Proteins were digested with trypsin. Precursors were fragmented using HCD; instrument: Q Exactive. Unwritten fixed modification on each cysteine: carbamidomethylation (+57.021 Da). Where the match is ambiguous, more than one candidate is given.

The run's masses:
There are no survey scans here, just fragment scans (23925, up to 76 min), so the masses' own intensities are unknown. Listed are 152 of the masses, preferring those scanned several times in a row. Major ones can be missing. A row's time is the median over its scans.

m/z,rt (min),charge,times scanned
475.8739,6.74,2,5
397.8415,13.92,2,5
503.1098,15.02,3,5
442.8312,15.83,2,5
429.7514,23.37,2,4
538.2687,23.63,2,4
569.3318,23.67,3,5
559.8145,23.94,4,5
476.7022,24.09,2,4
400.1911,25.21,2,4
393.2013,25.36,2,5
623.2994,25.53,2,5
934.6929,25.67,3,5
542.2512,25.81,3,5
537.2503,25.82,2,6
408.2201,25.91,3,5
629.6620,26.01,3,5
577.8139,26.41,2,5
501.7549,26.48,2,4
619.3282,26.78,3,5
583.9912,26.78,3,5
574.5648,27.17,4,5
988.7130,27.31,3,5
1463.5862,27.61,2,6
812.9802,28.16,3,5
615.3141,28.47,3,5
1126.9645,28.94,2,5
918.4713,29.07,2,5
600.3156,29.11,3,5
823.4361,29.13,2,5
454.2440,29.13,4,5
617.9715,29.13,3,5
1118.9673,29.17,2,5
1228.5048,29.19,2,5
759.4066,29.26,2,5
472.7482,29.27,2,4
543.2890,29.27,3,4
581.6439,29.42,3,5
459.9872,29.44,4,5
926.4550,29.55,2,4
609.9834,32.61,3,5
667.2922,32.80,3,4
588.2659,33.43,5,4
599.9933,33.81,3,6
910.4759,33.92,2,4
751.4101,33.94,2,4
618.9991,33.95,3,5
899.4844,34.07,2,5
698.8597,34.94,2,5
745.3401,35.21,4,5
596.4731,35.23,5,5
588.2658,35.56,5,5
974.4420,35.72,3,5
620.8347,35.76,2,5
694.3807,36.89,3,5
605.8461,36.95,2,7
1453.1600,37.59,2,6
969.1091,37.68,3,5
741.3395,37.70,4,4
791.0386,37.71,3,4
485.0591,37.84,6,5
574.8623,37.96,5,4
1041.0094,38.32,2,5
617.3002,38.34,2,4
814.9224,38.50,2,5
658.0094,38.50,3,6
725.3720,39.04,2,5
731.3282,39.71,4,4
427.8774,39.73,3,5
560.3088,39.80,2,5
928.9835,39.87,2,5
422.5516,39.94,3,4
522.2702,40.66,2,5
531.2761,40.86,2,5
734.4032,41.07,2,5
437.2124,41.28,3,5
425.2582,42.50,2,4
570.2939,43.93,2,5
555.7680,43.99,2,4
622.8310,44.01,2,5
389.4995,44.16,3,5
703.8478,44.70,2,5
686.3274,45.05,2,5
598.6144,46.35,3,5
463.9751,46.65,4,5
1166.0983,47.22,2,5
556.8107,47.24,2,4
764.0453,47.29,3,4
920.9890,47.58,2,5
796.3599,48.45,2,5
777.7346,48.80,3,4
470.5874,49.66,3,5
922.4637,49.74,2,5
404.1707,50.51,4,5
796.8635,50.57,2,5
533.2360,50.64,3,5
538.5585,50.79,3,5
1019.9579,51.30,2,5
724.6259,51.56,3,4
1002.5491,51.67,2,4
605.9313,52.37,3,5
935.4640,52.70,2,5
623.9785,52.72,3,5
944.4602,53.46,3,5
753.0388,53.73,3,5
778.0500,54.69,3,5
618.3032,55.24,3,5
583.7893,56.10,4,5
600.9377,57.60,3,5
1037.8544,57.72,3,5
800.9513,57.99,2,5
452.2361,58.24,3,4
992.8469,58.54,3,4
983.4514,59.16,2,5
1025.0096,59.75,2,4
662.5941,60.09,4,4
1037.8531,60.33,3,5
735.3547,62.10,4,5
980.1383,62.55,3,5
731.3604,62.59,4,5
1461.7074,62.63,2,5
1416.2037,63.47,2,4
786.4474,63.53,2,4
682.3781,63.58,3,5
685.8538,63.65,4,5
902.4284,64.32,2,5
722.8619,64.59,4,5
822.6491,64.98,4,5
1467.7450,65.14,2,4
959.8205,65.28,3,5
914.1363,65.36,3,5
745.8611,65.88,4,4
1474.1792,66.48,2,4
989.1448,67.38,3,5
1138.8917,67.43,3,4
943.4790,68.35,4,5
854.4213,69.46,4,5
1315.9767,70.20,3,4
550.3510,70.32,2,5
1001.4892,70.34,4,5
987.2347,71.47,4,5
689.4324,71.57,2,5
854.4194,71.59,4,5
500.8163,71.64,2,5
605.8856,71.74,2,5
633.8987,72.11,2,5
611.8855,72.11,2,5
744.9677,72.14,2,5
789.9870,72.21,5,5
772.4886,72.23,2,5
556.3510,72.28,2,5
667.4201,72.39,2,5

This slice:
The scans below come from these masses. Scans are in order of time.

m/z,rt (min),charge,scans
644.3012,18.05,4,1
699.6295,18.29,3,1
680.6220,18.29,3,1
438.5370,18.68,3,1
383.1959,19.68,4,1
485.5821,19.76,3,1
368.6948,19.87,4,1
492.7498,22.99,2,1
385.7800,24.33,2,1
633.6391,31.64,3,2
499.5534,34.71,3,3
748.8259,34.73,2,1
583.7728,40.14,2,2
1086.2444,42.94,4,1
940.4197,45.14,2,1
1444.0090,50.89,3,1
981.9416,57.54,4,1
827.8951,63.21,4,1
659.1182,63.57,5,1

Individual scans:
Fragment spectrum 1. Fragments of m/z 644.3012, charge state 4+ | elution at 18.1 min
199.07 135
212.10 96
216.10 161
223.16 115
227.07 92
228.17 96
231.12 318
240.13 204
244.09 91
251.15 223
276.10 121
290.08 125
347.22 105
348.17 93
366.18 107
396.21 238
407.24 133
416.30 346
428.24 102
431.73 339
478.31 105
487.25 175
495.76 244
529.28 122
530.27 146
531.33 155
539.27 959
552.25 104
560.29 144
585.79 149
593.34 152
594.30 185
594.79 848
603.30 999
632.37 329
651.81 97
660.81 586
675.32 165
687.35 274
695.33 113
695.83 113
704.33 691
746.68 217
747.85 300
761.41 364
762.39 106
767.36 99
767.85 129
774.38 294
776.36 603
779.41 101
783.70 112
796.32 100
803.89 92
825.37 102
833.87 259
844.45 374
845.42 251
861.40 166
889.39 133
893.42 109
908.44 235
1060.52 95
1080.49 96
Identified fragments: 216.10 = int(QS) | 223.16 = int(HL-CO) | 228.17 = b2 | 244.09 = int(DQ) | 251.15 = int(HL) | 347.22 = b3-H2O | 366.18 = int(HLD) | 396.21 = y8++ | 428.24 = y4-NH3 | 431.73 = y9++ | 478.31 = b4 | 487.25 = y10-NH3++ | 495.76 = y10++ | 529.28 = y5-NH3 | 530.27 = y11-H2O++ | 539.27 = y11++ | 593.34 = b5 | 594.30 = y12-H2O++ | 594.79 = y12-NH3++ | 603.30 = y12++ | 651.81 = y13-H2O++ | 660.81 = y13++ | 687.35 = y7-NH3 | 695.33 = y14-H2O++ | 695.83 = y14-H2O++ iso1 | 704.33 = y14++ | 747.85 = y15++ | 767.36 = y16-H2O++ | 767.85 = y16-NH3++ | 774.38 = y8-NH3 | 776.36 = y16++ | 779.41 = b7 | 833.87 = y17++ | 845.42 = y9-NH3 | 889.39 = y18-H2O++ | 908.44 = b8 | 1060.52 = y11-NH3 | 1080.49 = b10
Assignment: VKHLDGEEDGSSDQSQASGTTGGRR [99%]

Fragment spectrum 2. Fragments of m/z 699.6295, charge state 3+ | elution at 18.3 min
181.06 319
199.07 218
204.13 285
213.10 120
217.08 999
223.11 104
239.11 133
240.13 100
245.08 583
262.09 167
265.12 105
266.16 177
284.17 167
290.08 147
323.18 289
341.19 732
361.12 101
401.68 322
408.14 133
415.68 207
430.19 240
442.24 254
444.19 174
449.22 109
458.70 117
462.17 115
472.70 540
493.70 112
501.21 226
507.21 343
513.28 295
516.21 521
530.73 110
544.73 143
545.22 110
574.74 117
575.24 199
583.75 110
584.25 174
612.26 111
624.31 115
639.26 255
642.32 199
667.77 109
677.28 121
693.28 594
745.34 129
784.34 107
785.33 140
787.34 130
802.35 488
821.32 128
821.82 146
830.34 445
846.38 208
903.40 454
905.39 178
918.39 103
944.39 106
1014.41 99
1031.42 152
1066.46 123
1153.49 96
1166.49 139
Identified fragments: none
Assignment: no reliable match

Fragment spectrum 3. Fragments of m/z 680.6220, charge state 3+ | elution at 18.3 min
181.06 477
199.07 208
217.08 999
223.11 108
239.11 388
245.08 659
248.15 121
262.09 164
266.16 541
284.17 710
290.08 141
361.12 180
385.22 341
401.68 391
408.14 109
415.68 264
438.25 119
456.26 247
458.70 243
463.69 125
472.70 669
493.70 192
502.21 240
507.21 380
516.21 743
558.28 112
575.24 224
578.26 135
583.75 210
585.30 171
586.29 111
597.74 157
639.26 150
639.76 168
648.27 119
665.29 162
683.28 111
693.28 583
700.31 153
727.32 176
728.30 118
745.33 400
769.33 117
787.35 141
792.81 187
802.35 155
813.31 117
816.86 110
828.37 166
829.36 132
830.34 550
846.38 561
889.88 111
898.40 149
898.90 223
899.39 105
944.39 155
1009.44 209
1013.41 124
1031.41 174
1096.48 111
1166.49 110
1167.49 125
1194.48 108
Identified fragments: 217.08 = a2 | 239.11 = int(TH) | 245.08 = b2 | 262.09 = int(TC) | 266.16 = y2-H2O | 284.17 = y2 | 290.08 = int(CE) | 361.12 = int(CEA) | 385.22 = y3 | 408.14 = b3 | 415.68 = b6++ | 438.25 = y4-H2O | 456.26 = y4 | 463.69 = b7-H2O++ | 472.70 = b7++ | 507.21 = b8-H2O++ | 516.21 = b8++ | 578.26 = int(EYER) | 585.30 = y5 | 597.74 = b9++ | 639.26 = b10-H2O++ | 639.76 = b10-NH3++ | 648.27 = b10++ | 665.29 = y11-H2O++ | 693.28 = b5 | 727.32 = y6-H2O | 728.30 = y6-NH3 | 745.33 = y6 | 792.81 = b12++ | 802.35 = a6 | 813.31 = b6-NH3 | 816.86 = y13++ | 828.37 = y7-H2O | 829.36 = y7-NH3 | 830.34 = b6 | 846.38 = y7 | 889.88 = y14-NH3++ | 898.40 = y14++ | 898.90 = y14++ iso1 | 944.39 = b7 | 1009.44 = y8 | 1013.41 = b8-H2O | 1031.41 = b8 | 1096.48 = y9 | 1166.49 = a9 | 1167.49 = a9 iso1 | 1194.48 = b9
Assignment: DEYERHNSYTCEATHK [99%]

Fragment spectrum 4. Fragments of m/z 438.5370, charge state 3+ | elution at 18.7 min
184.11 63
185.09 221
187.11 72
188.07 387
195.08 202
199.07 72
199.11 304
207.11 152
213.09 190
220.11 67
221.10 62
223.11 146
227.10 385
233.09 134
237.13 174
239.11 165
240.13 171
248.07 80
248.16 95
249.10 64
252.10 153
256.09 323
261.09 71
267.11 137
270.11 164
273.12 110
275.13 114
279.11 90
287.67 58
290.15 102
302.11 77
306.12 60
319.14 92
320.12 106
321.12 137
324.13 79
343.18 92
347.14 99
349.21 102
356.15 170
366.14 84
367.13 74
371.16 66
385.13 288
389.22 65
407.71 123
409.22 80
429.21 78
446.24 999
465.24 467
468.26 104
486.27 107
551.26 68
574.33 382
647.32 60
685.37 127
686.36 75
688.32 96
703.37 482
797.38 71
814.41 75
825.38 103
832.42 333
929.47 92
Identified fragments: 185.09 = a2 | 195.08 = b2-H2O | 199.11 = int(PE-CO) | 213.09 = b2 | 227.10 = int(PE) | 252.10 = b3-H2O | 270.11 = b3 | 273.12 = y2-NH3 | 287.67 = y5++ | 290.15 = y2 | 343.18 = y6-H2O++ | 356.15 = int(PEE) | 367.13 = b4-H2O | 385.13 = b4 | 389.22 = y3 | 407.71 = y7-H2O++ | 429.21 = y4-NH3 | 446.24 = y4 | 465.24 = y8++ | 551.26 = y10++ | 574.33 = y5 | 685.37 = y6-H2O | 703.37 = y6 | 814.41 = y7-H2O | 832.42 = y7 | 929.47 = y8
Assignment: [Delta:H(2)C(2)]-EGGDPEEKGVDR [75%]

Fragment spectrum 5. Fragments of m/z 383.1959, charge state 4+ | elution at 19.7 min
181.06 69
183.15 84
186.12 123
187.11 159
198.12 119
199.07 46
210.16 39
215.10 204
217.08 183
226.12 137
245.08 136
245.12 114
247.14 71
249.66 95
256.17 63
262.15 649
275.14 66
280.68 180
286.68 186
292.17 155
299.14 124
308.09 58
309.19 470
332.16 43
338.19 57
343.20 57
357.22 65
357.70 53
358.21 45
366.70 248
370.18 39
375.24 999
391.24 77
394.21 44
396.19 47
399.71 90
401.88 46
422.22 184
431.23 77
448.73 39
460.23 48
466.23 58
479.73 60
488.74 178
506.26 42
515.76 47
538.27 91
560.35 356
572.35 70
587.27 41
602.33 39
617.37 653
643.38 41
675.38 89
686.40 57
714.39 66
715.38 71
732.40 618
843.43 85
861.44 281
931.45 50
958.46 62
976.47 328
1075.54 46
Identified fragments: none
Assignment: none found

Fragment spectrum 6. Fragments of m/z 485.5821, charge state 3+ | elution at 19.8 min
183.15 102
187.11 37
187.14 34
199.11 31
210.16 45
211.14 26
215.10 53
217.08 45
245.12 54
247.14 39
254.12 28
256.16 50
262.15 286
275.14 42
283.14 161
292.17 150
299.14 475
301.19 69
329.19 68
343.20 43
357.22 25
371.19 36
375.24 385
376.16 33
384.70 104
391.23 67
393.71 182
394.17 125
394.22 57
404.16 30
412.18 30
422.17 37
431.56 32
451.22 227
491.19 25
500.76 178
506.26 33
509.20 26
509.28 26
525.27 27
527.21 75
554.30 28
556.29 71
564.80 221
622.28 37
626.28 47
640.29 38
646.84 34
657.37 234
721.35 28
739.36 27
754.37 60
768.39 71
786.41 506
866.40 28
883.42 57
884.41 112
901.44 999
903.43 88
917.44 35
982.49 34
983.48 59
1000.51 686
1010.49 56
Identified fragments: 187.11 = int(VD-CO) | 215.10 = int(VD) | 245.12 = y2-NH3 | 262.15 = y2 | 283.14 = int(N[Ammonia-loss]GK) | 292.17 = int(YK) | 299.14 = a2 | 329.19 = y6++ | 343.20 = int(KVD) | 357.22 = y3-H2O | 375.24 = y3 | 384.70 = y7-H2O++ | 391.23 = int(YKV) | 393.71 = y7++ | 412.18 = int(EN[Ammonia-loss]GK) | 451.22 = y8++ | 500.76 = y9++ | 506.26 = int(YKVD) | 554.30 = b4 | 556.29 = y10-NH3++ | 564.80 = y10++ | 657.37 = y6 | 768.39 = y7-H2O | 786.41 = y7 | 884.41 = y8-NH3 | 901.44 = y8 | 982.49 = y9-H2O | 983.48 = y9-NH3 | 1000.51 = y9
Assignment: YYKVDEN[Ammonia-loss]GKISR [75%]

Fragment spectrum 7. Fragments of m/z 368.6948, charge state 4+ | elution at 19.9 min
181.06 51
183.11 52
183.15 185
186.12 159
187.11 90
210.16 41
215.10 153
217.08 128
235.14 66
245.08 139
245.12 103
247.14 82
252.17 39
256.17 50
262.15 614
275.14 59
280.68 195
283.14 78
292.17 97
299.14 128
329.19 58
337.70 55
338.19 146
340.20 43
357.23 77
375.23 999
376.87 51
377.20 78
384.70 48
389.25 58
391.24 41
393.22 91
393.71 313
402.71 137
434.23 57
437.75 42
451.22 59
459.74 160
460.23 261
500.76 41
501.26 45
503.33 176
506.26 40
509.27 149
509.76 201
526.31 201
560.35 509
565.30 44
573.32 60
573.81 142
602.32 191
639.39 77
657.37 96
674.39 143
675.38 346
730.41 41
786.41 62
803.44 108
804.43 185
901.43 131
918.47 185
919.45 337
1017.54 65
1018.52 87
Identified fragments: 186.12 = int(GK) | 187.11 = int(VD-CO) | 215.10 = int(VD) | 217.08 = int(DE-CO) | 245.08 = int(DE) | 245.12 = y2-NH3 | 252.17 = y4++ | 262.15 = y2 | 280.68 = y5++ | 292.17 = int(YK) | 299.14 = a2 | 329.19 = y6-NH3++ | 337.70 = y6++ | 357.23 = y3-H2O | 375.23 = y3 | 391.24 = int(YKV) | 393.22 = y7-H2O++ | 393.71 = y7-NH3++ | 451.22 = y8-NH3++ | 459.74 = y8++ | 500.76 = y9-NH3++ | 501.26 = y9-NH3++ iso1 | 503.33 = y4 | 506.26 = int(YKVD) | 509.27 = y9++ | 560.35 = y5 | 573.32 = y10++ | 657.37 = y6-NH3 | 674.39 = y6 | 786.41 = y7-NH3 | 803.44 = y7 | 901.43 = y8-NH3 | 918.47 = y8 | 1017.54 = y9
Assignment: YYKVDENGKISR [99%]

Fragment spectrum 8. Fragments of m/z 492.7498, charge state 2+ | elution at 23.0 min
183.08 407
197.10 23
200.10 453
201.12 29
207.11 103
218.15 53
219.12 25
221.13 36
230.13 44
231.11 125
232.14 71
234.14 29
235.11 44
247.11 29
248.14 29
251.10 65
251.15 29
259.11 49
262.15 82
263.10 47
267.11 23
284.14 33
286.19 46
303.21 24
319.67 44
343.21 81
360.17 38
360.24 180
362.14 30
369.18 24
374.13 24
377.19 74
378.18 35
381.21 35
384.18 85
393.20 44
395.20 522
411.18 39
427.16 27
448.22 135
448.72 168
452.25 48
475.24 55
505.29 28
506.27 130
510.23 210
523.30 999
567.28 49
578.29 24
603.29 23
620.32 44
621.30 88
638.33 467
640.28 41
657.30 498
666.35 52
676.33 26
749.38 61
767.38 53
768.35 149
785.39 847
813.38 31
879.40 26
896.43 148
Identified fragments: 183.08 = b2-NH3 | 200.10 = b2 | 235.11 = int(FD-CO) | 262.15 = y4++ | 263.10 = int(FD) | 286.19 = y2-NH3 | 303.21 = y2 | 319.67 = y5++ | 343.21 = y3-NH3 | 360.24 = y3 | 377.19 = int(YGR) | 393.20 = y6++ | 411.18 = b7-NH3++ | 448.22 = y7-H2O++ | 448.72 = y7-NH3++ | 505.29 = y4-H2O | 506.27 = y4-NH3 | 523.30 = y4 | 620.32 = y5-H2O | 621.30 = y5-NH3 | 638.33 = y5 | 767.38 = y6-H2O | 785.39 = y6 | 896.43 = y7-NH3
Assignment: AQFDYGRK [99%]

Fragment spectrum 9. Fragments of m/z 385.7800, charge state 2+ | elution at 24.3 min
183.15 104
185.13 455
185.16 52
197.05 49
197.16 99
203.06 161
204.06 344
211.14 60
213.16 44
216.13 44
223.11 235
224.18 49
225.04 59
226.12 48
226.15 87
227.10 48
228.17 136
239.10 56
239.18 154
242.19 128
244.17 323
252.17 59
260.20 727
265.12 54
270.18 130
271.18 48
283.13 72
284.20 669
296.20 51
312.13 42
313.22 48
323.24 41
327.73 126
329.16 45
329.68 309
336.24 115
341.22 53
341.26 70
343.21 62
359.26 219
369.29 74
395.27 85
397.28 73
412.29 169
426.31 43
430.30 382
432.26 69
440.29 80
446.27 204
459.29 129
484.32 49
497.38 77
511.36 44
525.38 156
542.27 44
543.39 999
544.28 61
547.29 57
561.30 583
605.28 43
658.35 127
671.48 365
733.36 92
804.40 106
Identified fragments: 211.14 = b2-NH3 | 228.17 = b2 | 242.19 = y2-H2O | 260.20 = y2 | 284.20 = int(LAV) | 313.22 = int(KLA) | 323.24 = b3-H2O | 327.73 = y6-NH3++ | 336.24 = y6++ | 341.26 = b3 | 359.26 = y3 | 395.27 = b4-NH3 | 397.28 = int(LAVL) | 412.29 = b4 | 430.30 = y4 | 511.36 = b5 | 543.39 = y5 | 671.48 = y6
Assignment: VKLAVLK [99%]

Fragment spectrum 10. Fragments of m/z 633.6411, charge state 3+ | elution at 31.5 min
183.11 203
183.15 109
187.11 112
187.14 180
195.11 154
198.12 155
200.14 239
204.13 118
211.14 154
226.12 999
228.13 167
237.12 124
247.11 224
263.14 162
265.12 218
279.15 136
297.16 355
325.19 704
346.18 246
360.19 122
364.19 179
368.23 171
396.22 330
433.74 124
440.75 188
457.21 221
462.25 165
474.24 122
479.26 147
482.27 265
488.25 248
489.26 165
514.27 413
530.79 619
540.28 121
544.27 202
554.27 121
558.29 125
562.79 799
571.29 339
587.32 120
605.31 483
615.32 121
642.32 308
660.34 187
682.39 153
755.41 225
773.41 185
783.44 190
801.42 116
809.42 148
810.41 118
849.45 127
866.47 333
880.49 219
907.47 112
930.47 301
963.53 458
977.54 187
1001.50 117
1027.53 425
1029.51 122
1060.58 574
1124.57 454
Identified fragments: none
Assignment: unidentified

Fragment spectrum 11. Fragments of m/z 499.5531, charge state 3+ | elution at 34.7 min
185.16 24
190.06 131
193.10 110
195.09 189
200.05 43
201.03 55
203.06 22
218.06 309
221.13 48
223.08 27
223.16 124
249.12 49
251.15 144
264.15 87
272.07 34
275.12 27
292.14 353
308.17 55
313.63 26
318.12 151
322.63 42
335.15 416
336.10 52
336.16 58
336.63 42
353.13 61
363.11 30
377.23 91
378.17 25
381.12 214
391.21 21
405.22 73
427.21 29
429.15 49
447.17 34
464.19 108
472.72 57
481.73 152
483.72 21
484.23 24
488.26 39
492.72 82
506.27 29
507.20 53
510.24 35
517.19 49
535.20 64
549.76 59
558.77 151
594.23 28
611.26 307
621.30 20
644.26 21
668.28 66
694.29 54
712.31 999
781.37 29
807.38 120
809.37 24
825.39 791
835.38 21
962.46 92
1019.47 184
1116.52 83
Identified fragments: 190.06 = a2 | 195.09 = int(GH) | 200.05 = b2-H2O | 218.06 = b2 | 221.13 = int(TF-CO) | 223.16 = int(HL-CO) | 249.12 = int(TF) | 251.15 = int(HL) | 292.14 = int(PGH) | 308.17 = int(GHL) | 318.12 = y2-NH3 | 335.15 = y2 | 336.63 = b6++ | 353.13 = a3 | 363.11 = b3-H2O | 378.17 = int(TFE) | 381.12 = b3 | 405.22 = int(PGHL) | 447.17 = y3-NH3 | 464.19 = y3 | 472.72 = y7-H2O++ | 481.73 = y7++ | 506.27 = int(PGHLT) | 507.20 = a5 | 510.24 = y8++ | 517.19 = b5-H2O | 535.20 = b5 | 549.76 = y9-H2O++ | 558.77 = y9++ | 594.23 = y4-NH3 | 611.26 = y4 | 694.29 = y5-H2O | 712.31 = y5 | 807.38 = y6-H2O | 825.39 = y6 | 962.46 = y7 | 1019.47 = y8 | 1116.52 = y9
Assignment: CGYPGHLTFECR [99%]

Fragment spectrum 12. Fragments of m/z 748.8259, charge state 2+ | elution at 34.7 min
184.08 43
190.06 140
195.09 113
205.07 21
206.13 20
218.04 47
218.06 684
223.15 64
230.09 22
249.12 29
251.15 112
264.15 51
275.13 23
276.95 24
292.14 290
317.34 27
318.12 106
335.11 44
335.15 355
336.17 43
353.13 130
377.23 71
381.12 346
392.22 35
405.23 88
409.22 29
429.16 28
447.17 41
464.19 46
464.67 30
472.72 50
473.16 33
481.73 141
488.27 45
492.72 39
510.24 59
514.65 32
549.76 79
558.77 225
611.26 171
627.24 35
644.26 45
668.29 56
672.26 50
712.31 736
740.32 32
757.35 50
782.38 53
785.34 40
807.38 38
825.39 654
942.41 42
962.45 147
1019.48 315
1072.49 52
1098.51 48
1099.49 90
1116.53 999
The same neutral mass as scan 11, at another charge and at about the same time. The peaks in common include scan 11's y5, y6, y7, y7++, y8, y8++, y9 and y9++.
Identified fragments: 190.06 = a2 | 195.09 = int(GH) | 218.06 = b2 | 223.15 = int(HL-CO) | 249.12 = int(TF) | 251.15 = int(HL) | 292.14 = int(PGH) | 318.12 = y2-NH3 | 335.15 = y2 | 353.13 = a3 | 381.12 = b3 | 405.23 = int(PGHL) | 409.22 = int(GHLT) | 447.17 = y3-NH3 | 464.19 = y3 | 472.72 = y7-H2O++ | 481.73 = y7++ | 510.24 = y8++ | 549.76 = y9-H2O++ | 558.77 = y9++ | 611.26 = y4 | 712.31 = y5 | 757.35 = a7 | 785.34 = b7 | 807.38 = y6-H2O | 825.39 = y6 | 962.45 = y7 | 1019.48 = y8 | 1098.51 = y9-H2O | 1099.49 = y9-NH3 | 1116.53 = y9
Assignment: CGYPGHLTFECR [99%]

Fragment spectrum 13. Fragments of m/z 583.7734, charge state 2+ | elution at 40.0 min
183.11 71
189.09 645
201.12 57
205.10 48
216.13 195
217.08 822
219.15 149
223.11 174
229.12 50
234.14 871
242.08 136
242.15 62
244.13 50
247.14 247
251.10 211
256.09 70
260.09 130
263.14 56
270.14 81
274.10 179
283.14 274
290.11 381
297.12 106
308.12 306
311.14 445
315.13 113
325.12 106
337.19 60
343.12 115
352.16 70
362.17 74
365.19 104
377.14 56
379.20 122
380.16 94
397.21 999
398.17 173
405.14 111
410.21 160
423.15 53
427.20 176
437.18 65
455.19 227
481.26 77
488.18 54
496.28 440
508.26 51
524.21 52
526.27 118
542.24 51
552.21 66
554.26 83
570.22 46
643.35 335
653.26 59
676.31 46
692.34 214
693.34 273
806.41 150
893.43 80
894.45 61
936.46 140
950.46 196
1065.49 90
Identified fragments: 189.09 = a2 | 216.13 = y2-H2O | 217.08 = b2 | 219.15 = int(FV-CO) | 223.11 = int(SY-CO) | 234.14 = y2 | 242.08 = int(DGS-H2O) | 247.14 = int(FV) | 251.10 = int(SY) | 256.09 = b3-H2O | 260.09 = int(DGS) | 263.14 = int(VY) | 274.10 = b3 | 283.14 = int(YF-CO) | 290.11 = int(GSY-H2O) | 308.12 = int(GSY) | 311.14 = int(YF) | 343.12 = b4-H2O | 379.20 = y3-H2O | 380.16 = int(SYF-H2O) | 397.21 = y3 | 398.17 = int(SYF) | 423.15 = int(DGSY) | 455.19 = int(GSYF) | 496.28 = y4 | 643.35 = y5 | 653.26 = b6-H2O | 806.41 = y6 | 893.43 = y7 | 950.46 = y8 | 1065.49 = y9
Assignment: TDGSYFVYSK [99%]

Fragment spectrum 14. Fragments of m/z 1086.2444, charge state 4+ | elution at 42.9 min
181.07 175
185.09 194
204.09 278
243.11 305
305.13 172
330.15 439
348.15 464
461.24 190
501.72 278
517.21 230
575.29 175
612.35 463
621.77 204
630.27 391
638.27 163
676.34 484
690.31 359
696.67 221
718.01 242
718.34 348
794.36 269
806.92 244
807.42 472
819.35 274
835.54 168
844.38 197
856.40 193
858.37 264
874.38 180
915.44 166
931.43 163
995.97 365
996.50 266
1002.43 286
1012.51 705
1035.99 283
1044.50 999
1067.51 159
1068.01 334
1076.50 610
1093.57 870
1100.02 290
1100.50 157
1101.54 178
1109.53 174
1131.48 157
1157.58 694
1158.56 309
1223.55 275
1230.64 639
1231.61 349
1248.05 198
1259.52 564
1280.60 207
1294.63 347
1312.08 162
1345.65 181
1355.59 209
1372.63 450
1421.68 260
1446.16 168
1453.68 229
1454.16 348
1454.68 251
Identified fragments: 330.15 = int(PSY-H2O) | 348.15 = int(PSY) | 461.24 = int(IPSY) | 501.72 = b8++ | 517.21 = b4 | 575.29 = int(PSYLN) | 612.35 = y6-CH4SO | 621.77 = b10-NH3++ | 630.27 = b10++ | 676.34 = y6 | 690.31 = int(PSYLND) | 718.01 = y19+++ | 718.34 = y19+++ iso1 | 874.38 = b7 | 915.44 = y8-NH3 | 1002.43 = b8 | 1044.50 = y19-CH4SO++ | 1067.51 = y19-H2O++ | 1068.01 = y19-NH3++ | 1076.50 = y19++ | 1093.57 = y10-CH4SO | 1157.58 = y10 | 1230.64 = y11-CH4SO | 1259.52 = b10 | 1294.63 = y11 | 1312.08 = y23++ | 1355.59 = b11-NH3 | 1372.63 = b11
Assignment: [Acetyl]-MNQTDKNQQEIPSYLNDEPPEGSM[Oxidation]KDHPQQQPGM[Oxidation]LSR [90%]

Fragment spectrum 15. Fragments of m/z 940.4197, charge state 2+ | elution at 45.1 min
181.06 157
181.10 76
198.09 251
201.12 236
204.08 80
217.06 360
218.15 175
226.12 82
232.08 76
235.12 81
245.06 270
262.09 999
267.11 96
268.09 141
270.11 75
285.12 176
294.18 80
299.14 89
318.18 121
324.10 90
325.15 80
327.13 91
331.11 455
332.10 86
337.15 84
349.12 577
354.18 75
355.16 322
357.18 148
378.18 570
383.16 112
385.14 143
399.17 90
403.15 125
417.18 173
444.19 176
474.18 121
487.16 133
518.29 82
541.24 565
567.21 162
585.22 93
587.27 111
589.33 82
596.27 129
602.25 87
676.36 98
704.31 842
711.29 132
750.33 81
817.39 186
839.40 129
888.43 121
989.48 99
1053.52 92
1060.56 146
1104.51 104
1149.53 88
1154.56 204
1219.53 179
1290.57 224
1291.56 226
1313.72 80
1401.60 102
Identified fragments: 198.09 = b2-CH4SO | 201.12 = y2-NH3 | 204.08 = int(CA-CO) | 218.15 = y2 | 232.08 = int(CA) | 245.06 = b2-NH3 | 262.09 = b2 | 285.12 = b3-CH4SO | 299.14 = int(YY-CO) | 324.10 = int(YC) | 327.13 = int(YY) | 331.11 = b3-H2O | 349.12 = b3 | 378.18 = y3 | 403.15 = int(ADDT) | 444.19 = b4-H2O | 487.16 = int(YYC) | 541.24 = y4 | 704.31 = y5 | 817.39 = y6 | 888.43 = y7 | 989.48 = y8 | 1104.51 = y9 | 1219.53 = y10 | 1290.57 = y11 | 1401.60 = y12-NH3
Assignment: M[Oxidation]NSLQADDTAIYYCAK [99%]

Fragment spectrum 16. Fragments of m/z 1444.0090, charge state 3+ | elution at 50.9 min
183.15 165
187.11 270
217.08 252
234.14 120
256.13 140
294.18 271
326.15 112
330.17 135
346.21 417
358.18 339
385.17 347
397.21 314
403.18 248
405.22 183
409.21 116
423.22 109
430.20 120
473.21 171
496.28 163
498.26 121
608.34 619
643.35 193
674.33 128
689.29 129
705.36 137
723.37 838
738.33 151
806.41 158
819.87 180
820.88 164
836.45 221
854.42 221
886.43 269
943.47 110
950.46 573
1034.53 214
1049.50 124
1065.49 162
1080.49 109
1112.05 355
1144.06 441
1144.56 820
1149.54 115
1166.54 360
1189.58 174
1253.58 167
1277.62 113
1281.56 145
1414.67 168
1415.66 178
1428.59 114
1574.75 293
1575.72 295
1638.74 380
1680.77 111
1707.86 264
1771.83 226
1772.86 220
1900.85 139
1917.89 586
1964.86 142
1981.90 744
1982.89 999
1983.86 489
Identified fragments: 819.87 = b13++ | 836.45 = y14++ | 1253.58 = a10 | 1281.56 = b10 | 1638.74 = b13 | 1917.89 = b33++
Assignment: LAQCQVYDM[Oxidation]RPEMDSHGMFGMRDPPVFIPTPVDRYR selected as M+2 [15%] or RHVLTMDDLGTLYGQNWLNDQVMNMYGDLVM[Oxidation]DTVPEK selected as M+2 [10%]

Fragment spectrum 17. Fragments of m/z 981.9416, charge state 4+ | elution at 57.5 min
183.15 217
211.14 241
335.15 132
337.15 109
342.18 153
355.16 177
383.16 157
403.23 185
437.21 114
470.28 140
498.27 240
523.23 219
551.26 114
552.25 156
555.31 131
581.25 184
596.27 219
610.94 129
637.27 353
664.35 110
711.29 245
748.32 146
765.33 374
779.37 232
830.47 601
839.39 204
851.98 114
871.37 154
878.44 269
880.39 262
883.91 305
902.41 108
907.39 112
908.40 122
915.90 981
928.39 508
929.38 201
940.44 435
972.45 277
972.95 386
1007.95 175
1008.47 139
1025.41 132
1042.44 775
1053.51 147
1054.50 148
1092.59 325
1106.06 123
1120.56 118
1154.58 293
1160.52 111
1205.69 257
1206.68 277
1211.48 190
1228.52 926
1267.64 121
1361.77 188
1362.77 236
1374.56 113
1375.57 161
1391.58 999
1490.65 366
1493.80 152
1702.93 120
Identified fragments: 335.15 = y2 | 342.18 = b5++ | 523.23 = y4 | 610.94 = b16+++ | 637.27 = y5 | 765.33 = y6 | 871.37 = b15-H2O++ | 880.39 = b15++ | 907.39 = b16-NH3++ | 915.90 = b16++ | 928.39 = y7 | 972.45 = b17++ | 972.95 = b17++ iso1 | 1007.95 = b18++ | 1025.41 = y8-NH3 | 1042.44 = y8 | 1160.52 = y20-H2O++ | 1211.48 = y9-NH3 | 1228.52 = y9 | 1374.56 = y10-NH3 | 1375.57 = y10-NH3 iso1 | 1391.58 = y10 | 1490.65 = y11
Assignment: KMYFLTANHCGM[Dioxidation]TTAAIASSM[Oxidation]VVYWNYQNSTCR [25%] or KM[Dioxidation]YFLTANHCGMTTAAIASSM[Oxidation]VVYWNYQNSTCR [15%]
The doubt is over which residue is modified.

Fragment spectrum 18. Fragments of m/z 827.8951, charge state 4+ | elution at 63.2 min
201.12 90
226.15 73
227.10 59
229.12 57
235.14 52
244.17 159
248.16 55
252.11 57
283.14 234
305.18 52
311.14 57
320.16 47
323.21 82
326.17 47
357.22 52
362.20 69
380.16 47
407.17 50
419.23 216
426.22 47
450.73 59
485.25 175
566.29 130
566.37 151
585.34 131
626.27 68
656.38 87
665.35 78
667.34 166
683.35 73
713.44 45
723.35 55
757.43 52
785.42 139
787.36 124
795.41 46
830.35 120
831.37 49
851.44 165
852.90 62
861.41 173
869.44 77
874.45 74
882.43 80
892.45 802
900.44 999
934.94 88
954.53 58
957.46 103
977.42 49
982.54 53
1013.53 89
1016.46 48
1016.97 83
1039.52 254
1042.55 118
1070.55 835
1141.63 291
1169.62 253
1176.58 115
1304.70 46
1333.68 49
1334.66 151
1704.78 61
Identified fragments: 201.12 = b2 | 248.16 = y2 | 305.18 = y3 | 357.22 = b3 | 362.20 = y4 | 419.23 = y5 | 566.29 = y6 | 667.34 = y7
Assignment: ISRM[Oxidation]EAEDLGIYFCSQTTHVPW[Trp->Kynurenin]TFGGGTK [30%]

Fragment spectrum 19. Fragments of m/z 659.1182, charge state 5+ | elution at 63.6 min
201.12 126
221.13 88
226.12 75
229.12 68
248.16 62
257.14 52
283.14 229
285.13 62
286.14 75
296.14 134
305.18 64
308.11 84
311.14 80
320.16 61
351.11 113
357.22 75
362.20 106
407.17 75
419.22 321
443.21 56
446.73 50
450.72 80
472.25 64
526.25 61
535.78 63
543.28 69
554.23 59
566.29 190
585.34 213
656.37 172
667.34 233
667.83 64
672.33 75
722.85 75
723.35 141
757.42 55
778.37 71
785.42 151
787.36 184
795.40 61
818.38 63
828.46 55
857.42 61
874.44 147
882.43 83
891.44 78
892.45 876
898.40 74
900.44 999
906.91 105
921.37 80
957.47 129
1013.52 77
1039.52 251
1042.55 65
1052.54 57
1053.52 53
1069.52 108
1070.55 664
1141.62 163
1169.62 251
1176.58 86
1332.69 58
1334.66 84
Identified fragments: 201.12 = b2 | 248.16 = y2 | 305.18 = y3 | 357.22 = b3 | 362.20 = y4 | 419.22 = y5 | 566.29 = y6 | 667.34 = y7
Assignment: ISRMEAEDLGIYFCSQTTHVPWTFGGGTK selected as M+3 [90%]

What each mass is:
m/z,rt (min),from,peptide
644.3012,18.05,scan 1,VKHLDGEEDGSSDQSQASGTTGGRR
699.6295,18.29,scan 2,unknown
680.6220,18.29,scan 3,DEYERHNSYTCEATHK
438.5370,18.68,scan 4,[Delta:H(2)C(2)]-EGGDPEEKGVDR (uncertain)
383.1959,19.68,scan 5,unknown
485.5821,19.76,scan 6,YYKVDEN[Ammonia-loss]GKISR (uncertain)
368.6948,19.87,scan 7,YYKVDENGKISR
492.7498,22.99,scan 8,AQFDYGRK
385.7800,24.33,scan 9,VKLAVLK
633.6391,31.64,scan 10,unknown
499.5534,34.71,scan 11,CGYPGHLTFECR
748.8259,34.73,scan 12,CGYPGHLTFECR
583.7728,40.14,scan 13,TDGSYFVYSK
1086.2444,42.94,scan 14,[Acetyl]-MNQTDKNQQEIPSYLNDEPPEGSM[Oxidation]KDHPQQQPGM[Oxidation]LSR
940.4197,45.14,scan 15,M[Oxidation]NSLQADDTAIYYCAK
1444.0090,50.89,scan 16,LAQCQVYDM[Oxidation]RPEMDSHGMFGMRDPPVFIPTPVDRYR selected as M+2 (only a guess)
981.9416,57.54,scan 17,KMYFLTANHCGM[Dioxidation]TTAAIASSM[Oxidation]VVYWNYQNSTCR (only a guess)
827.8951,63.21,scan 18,ISRM[Oxidation]EAEDLGIYFCSQTTHVPW[Trp->Kynurenin]TFGGGTK (only a guess)
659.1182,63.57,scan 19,ISRMEAEDLGIYFCSQTTHVPWTFGGGTK selected as M+3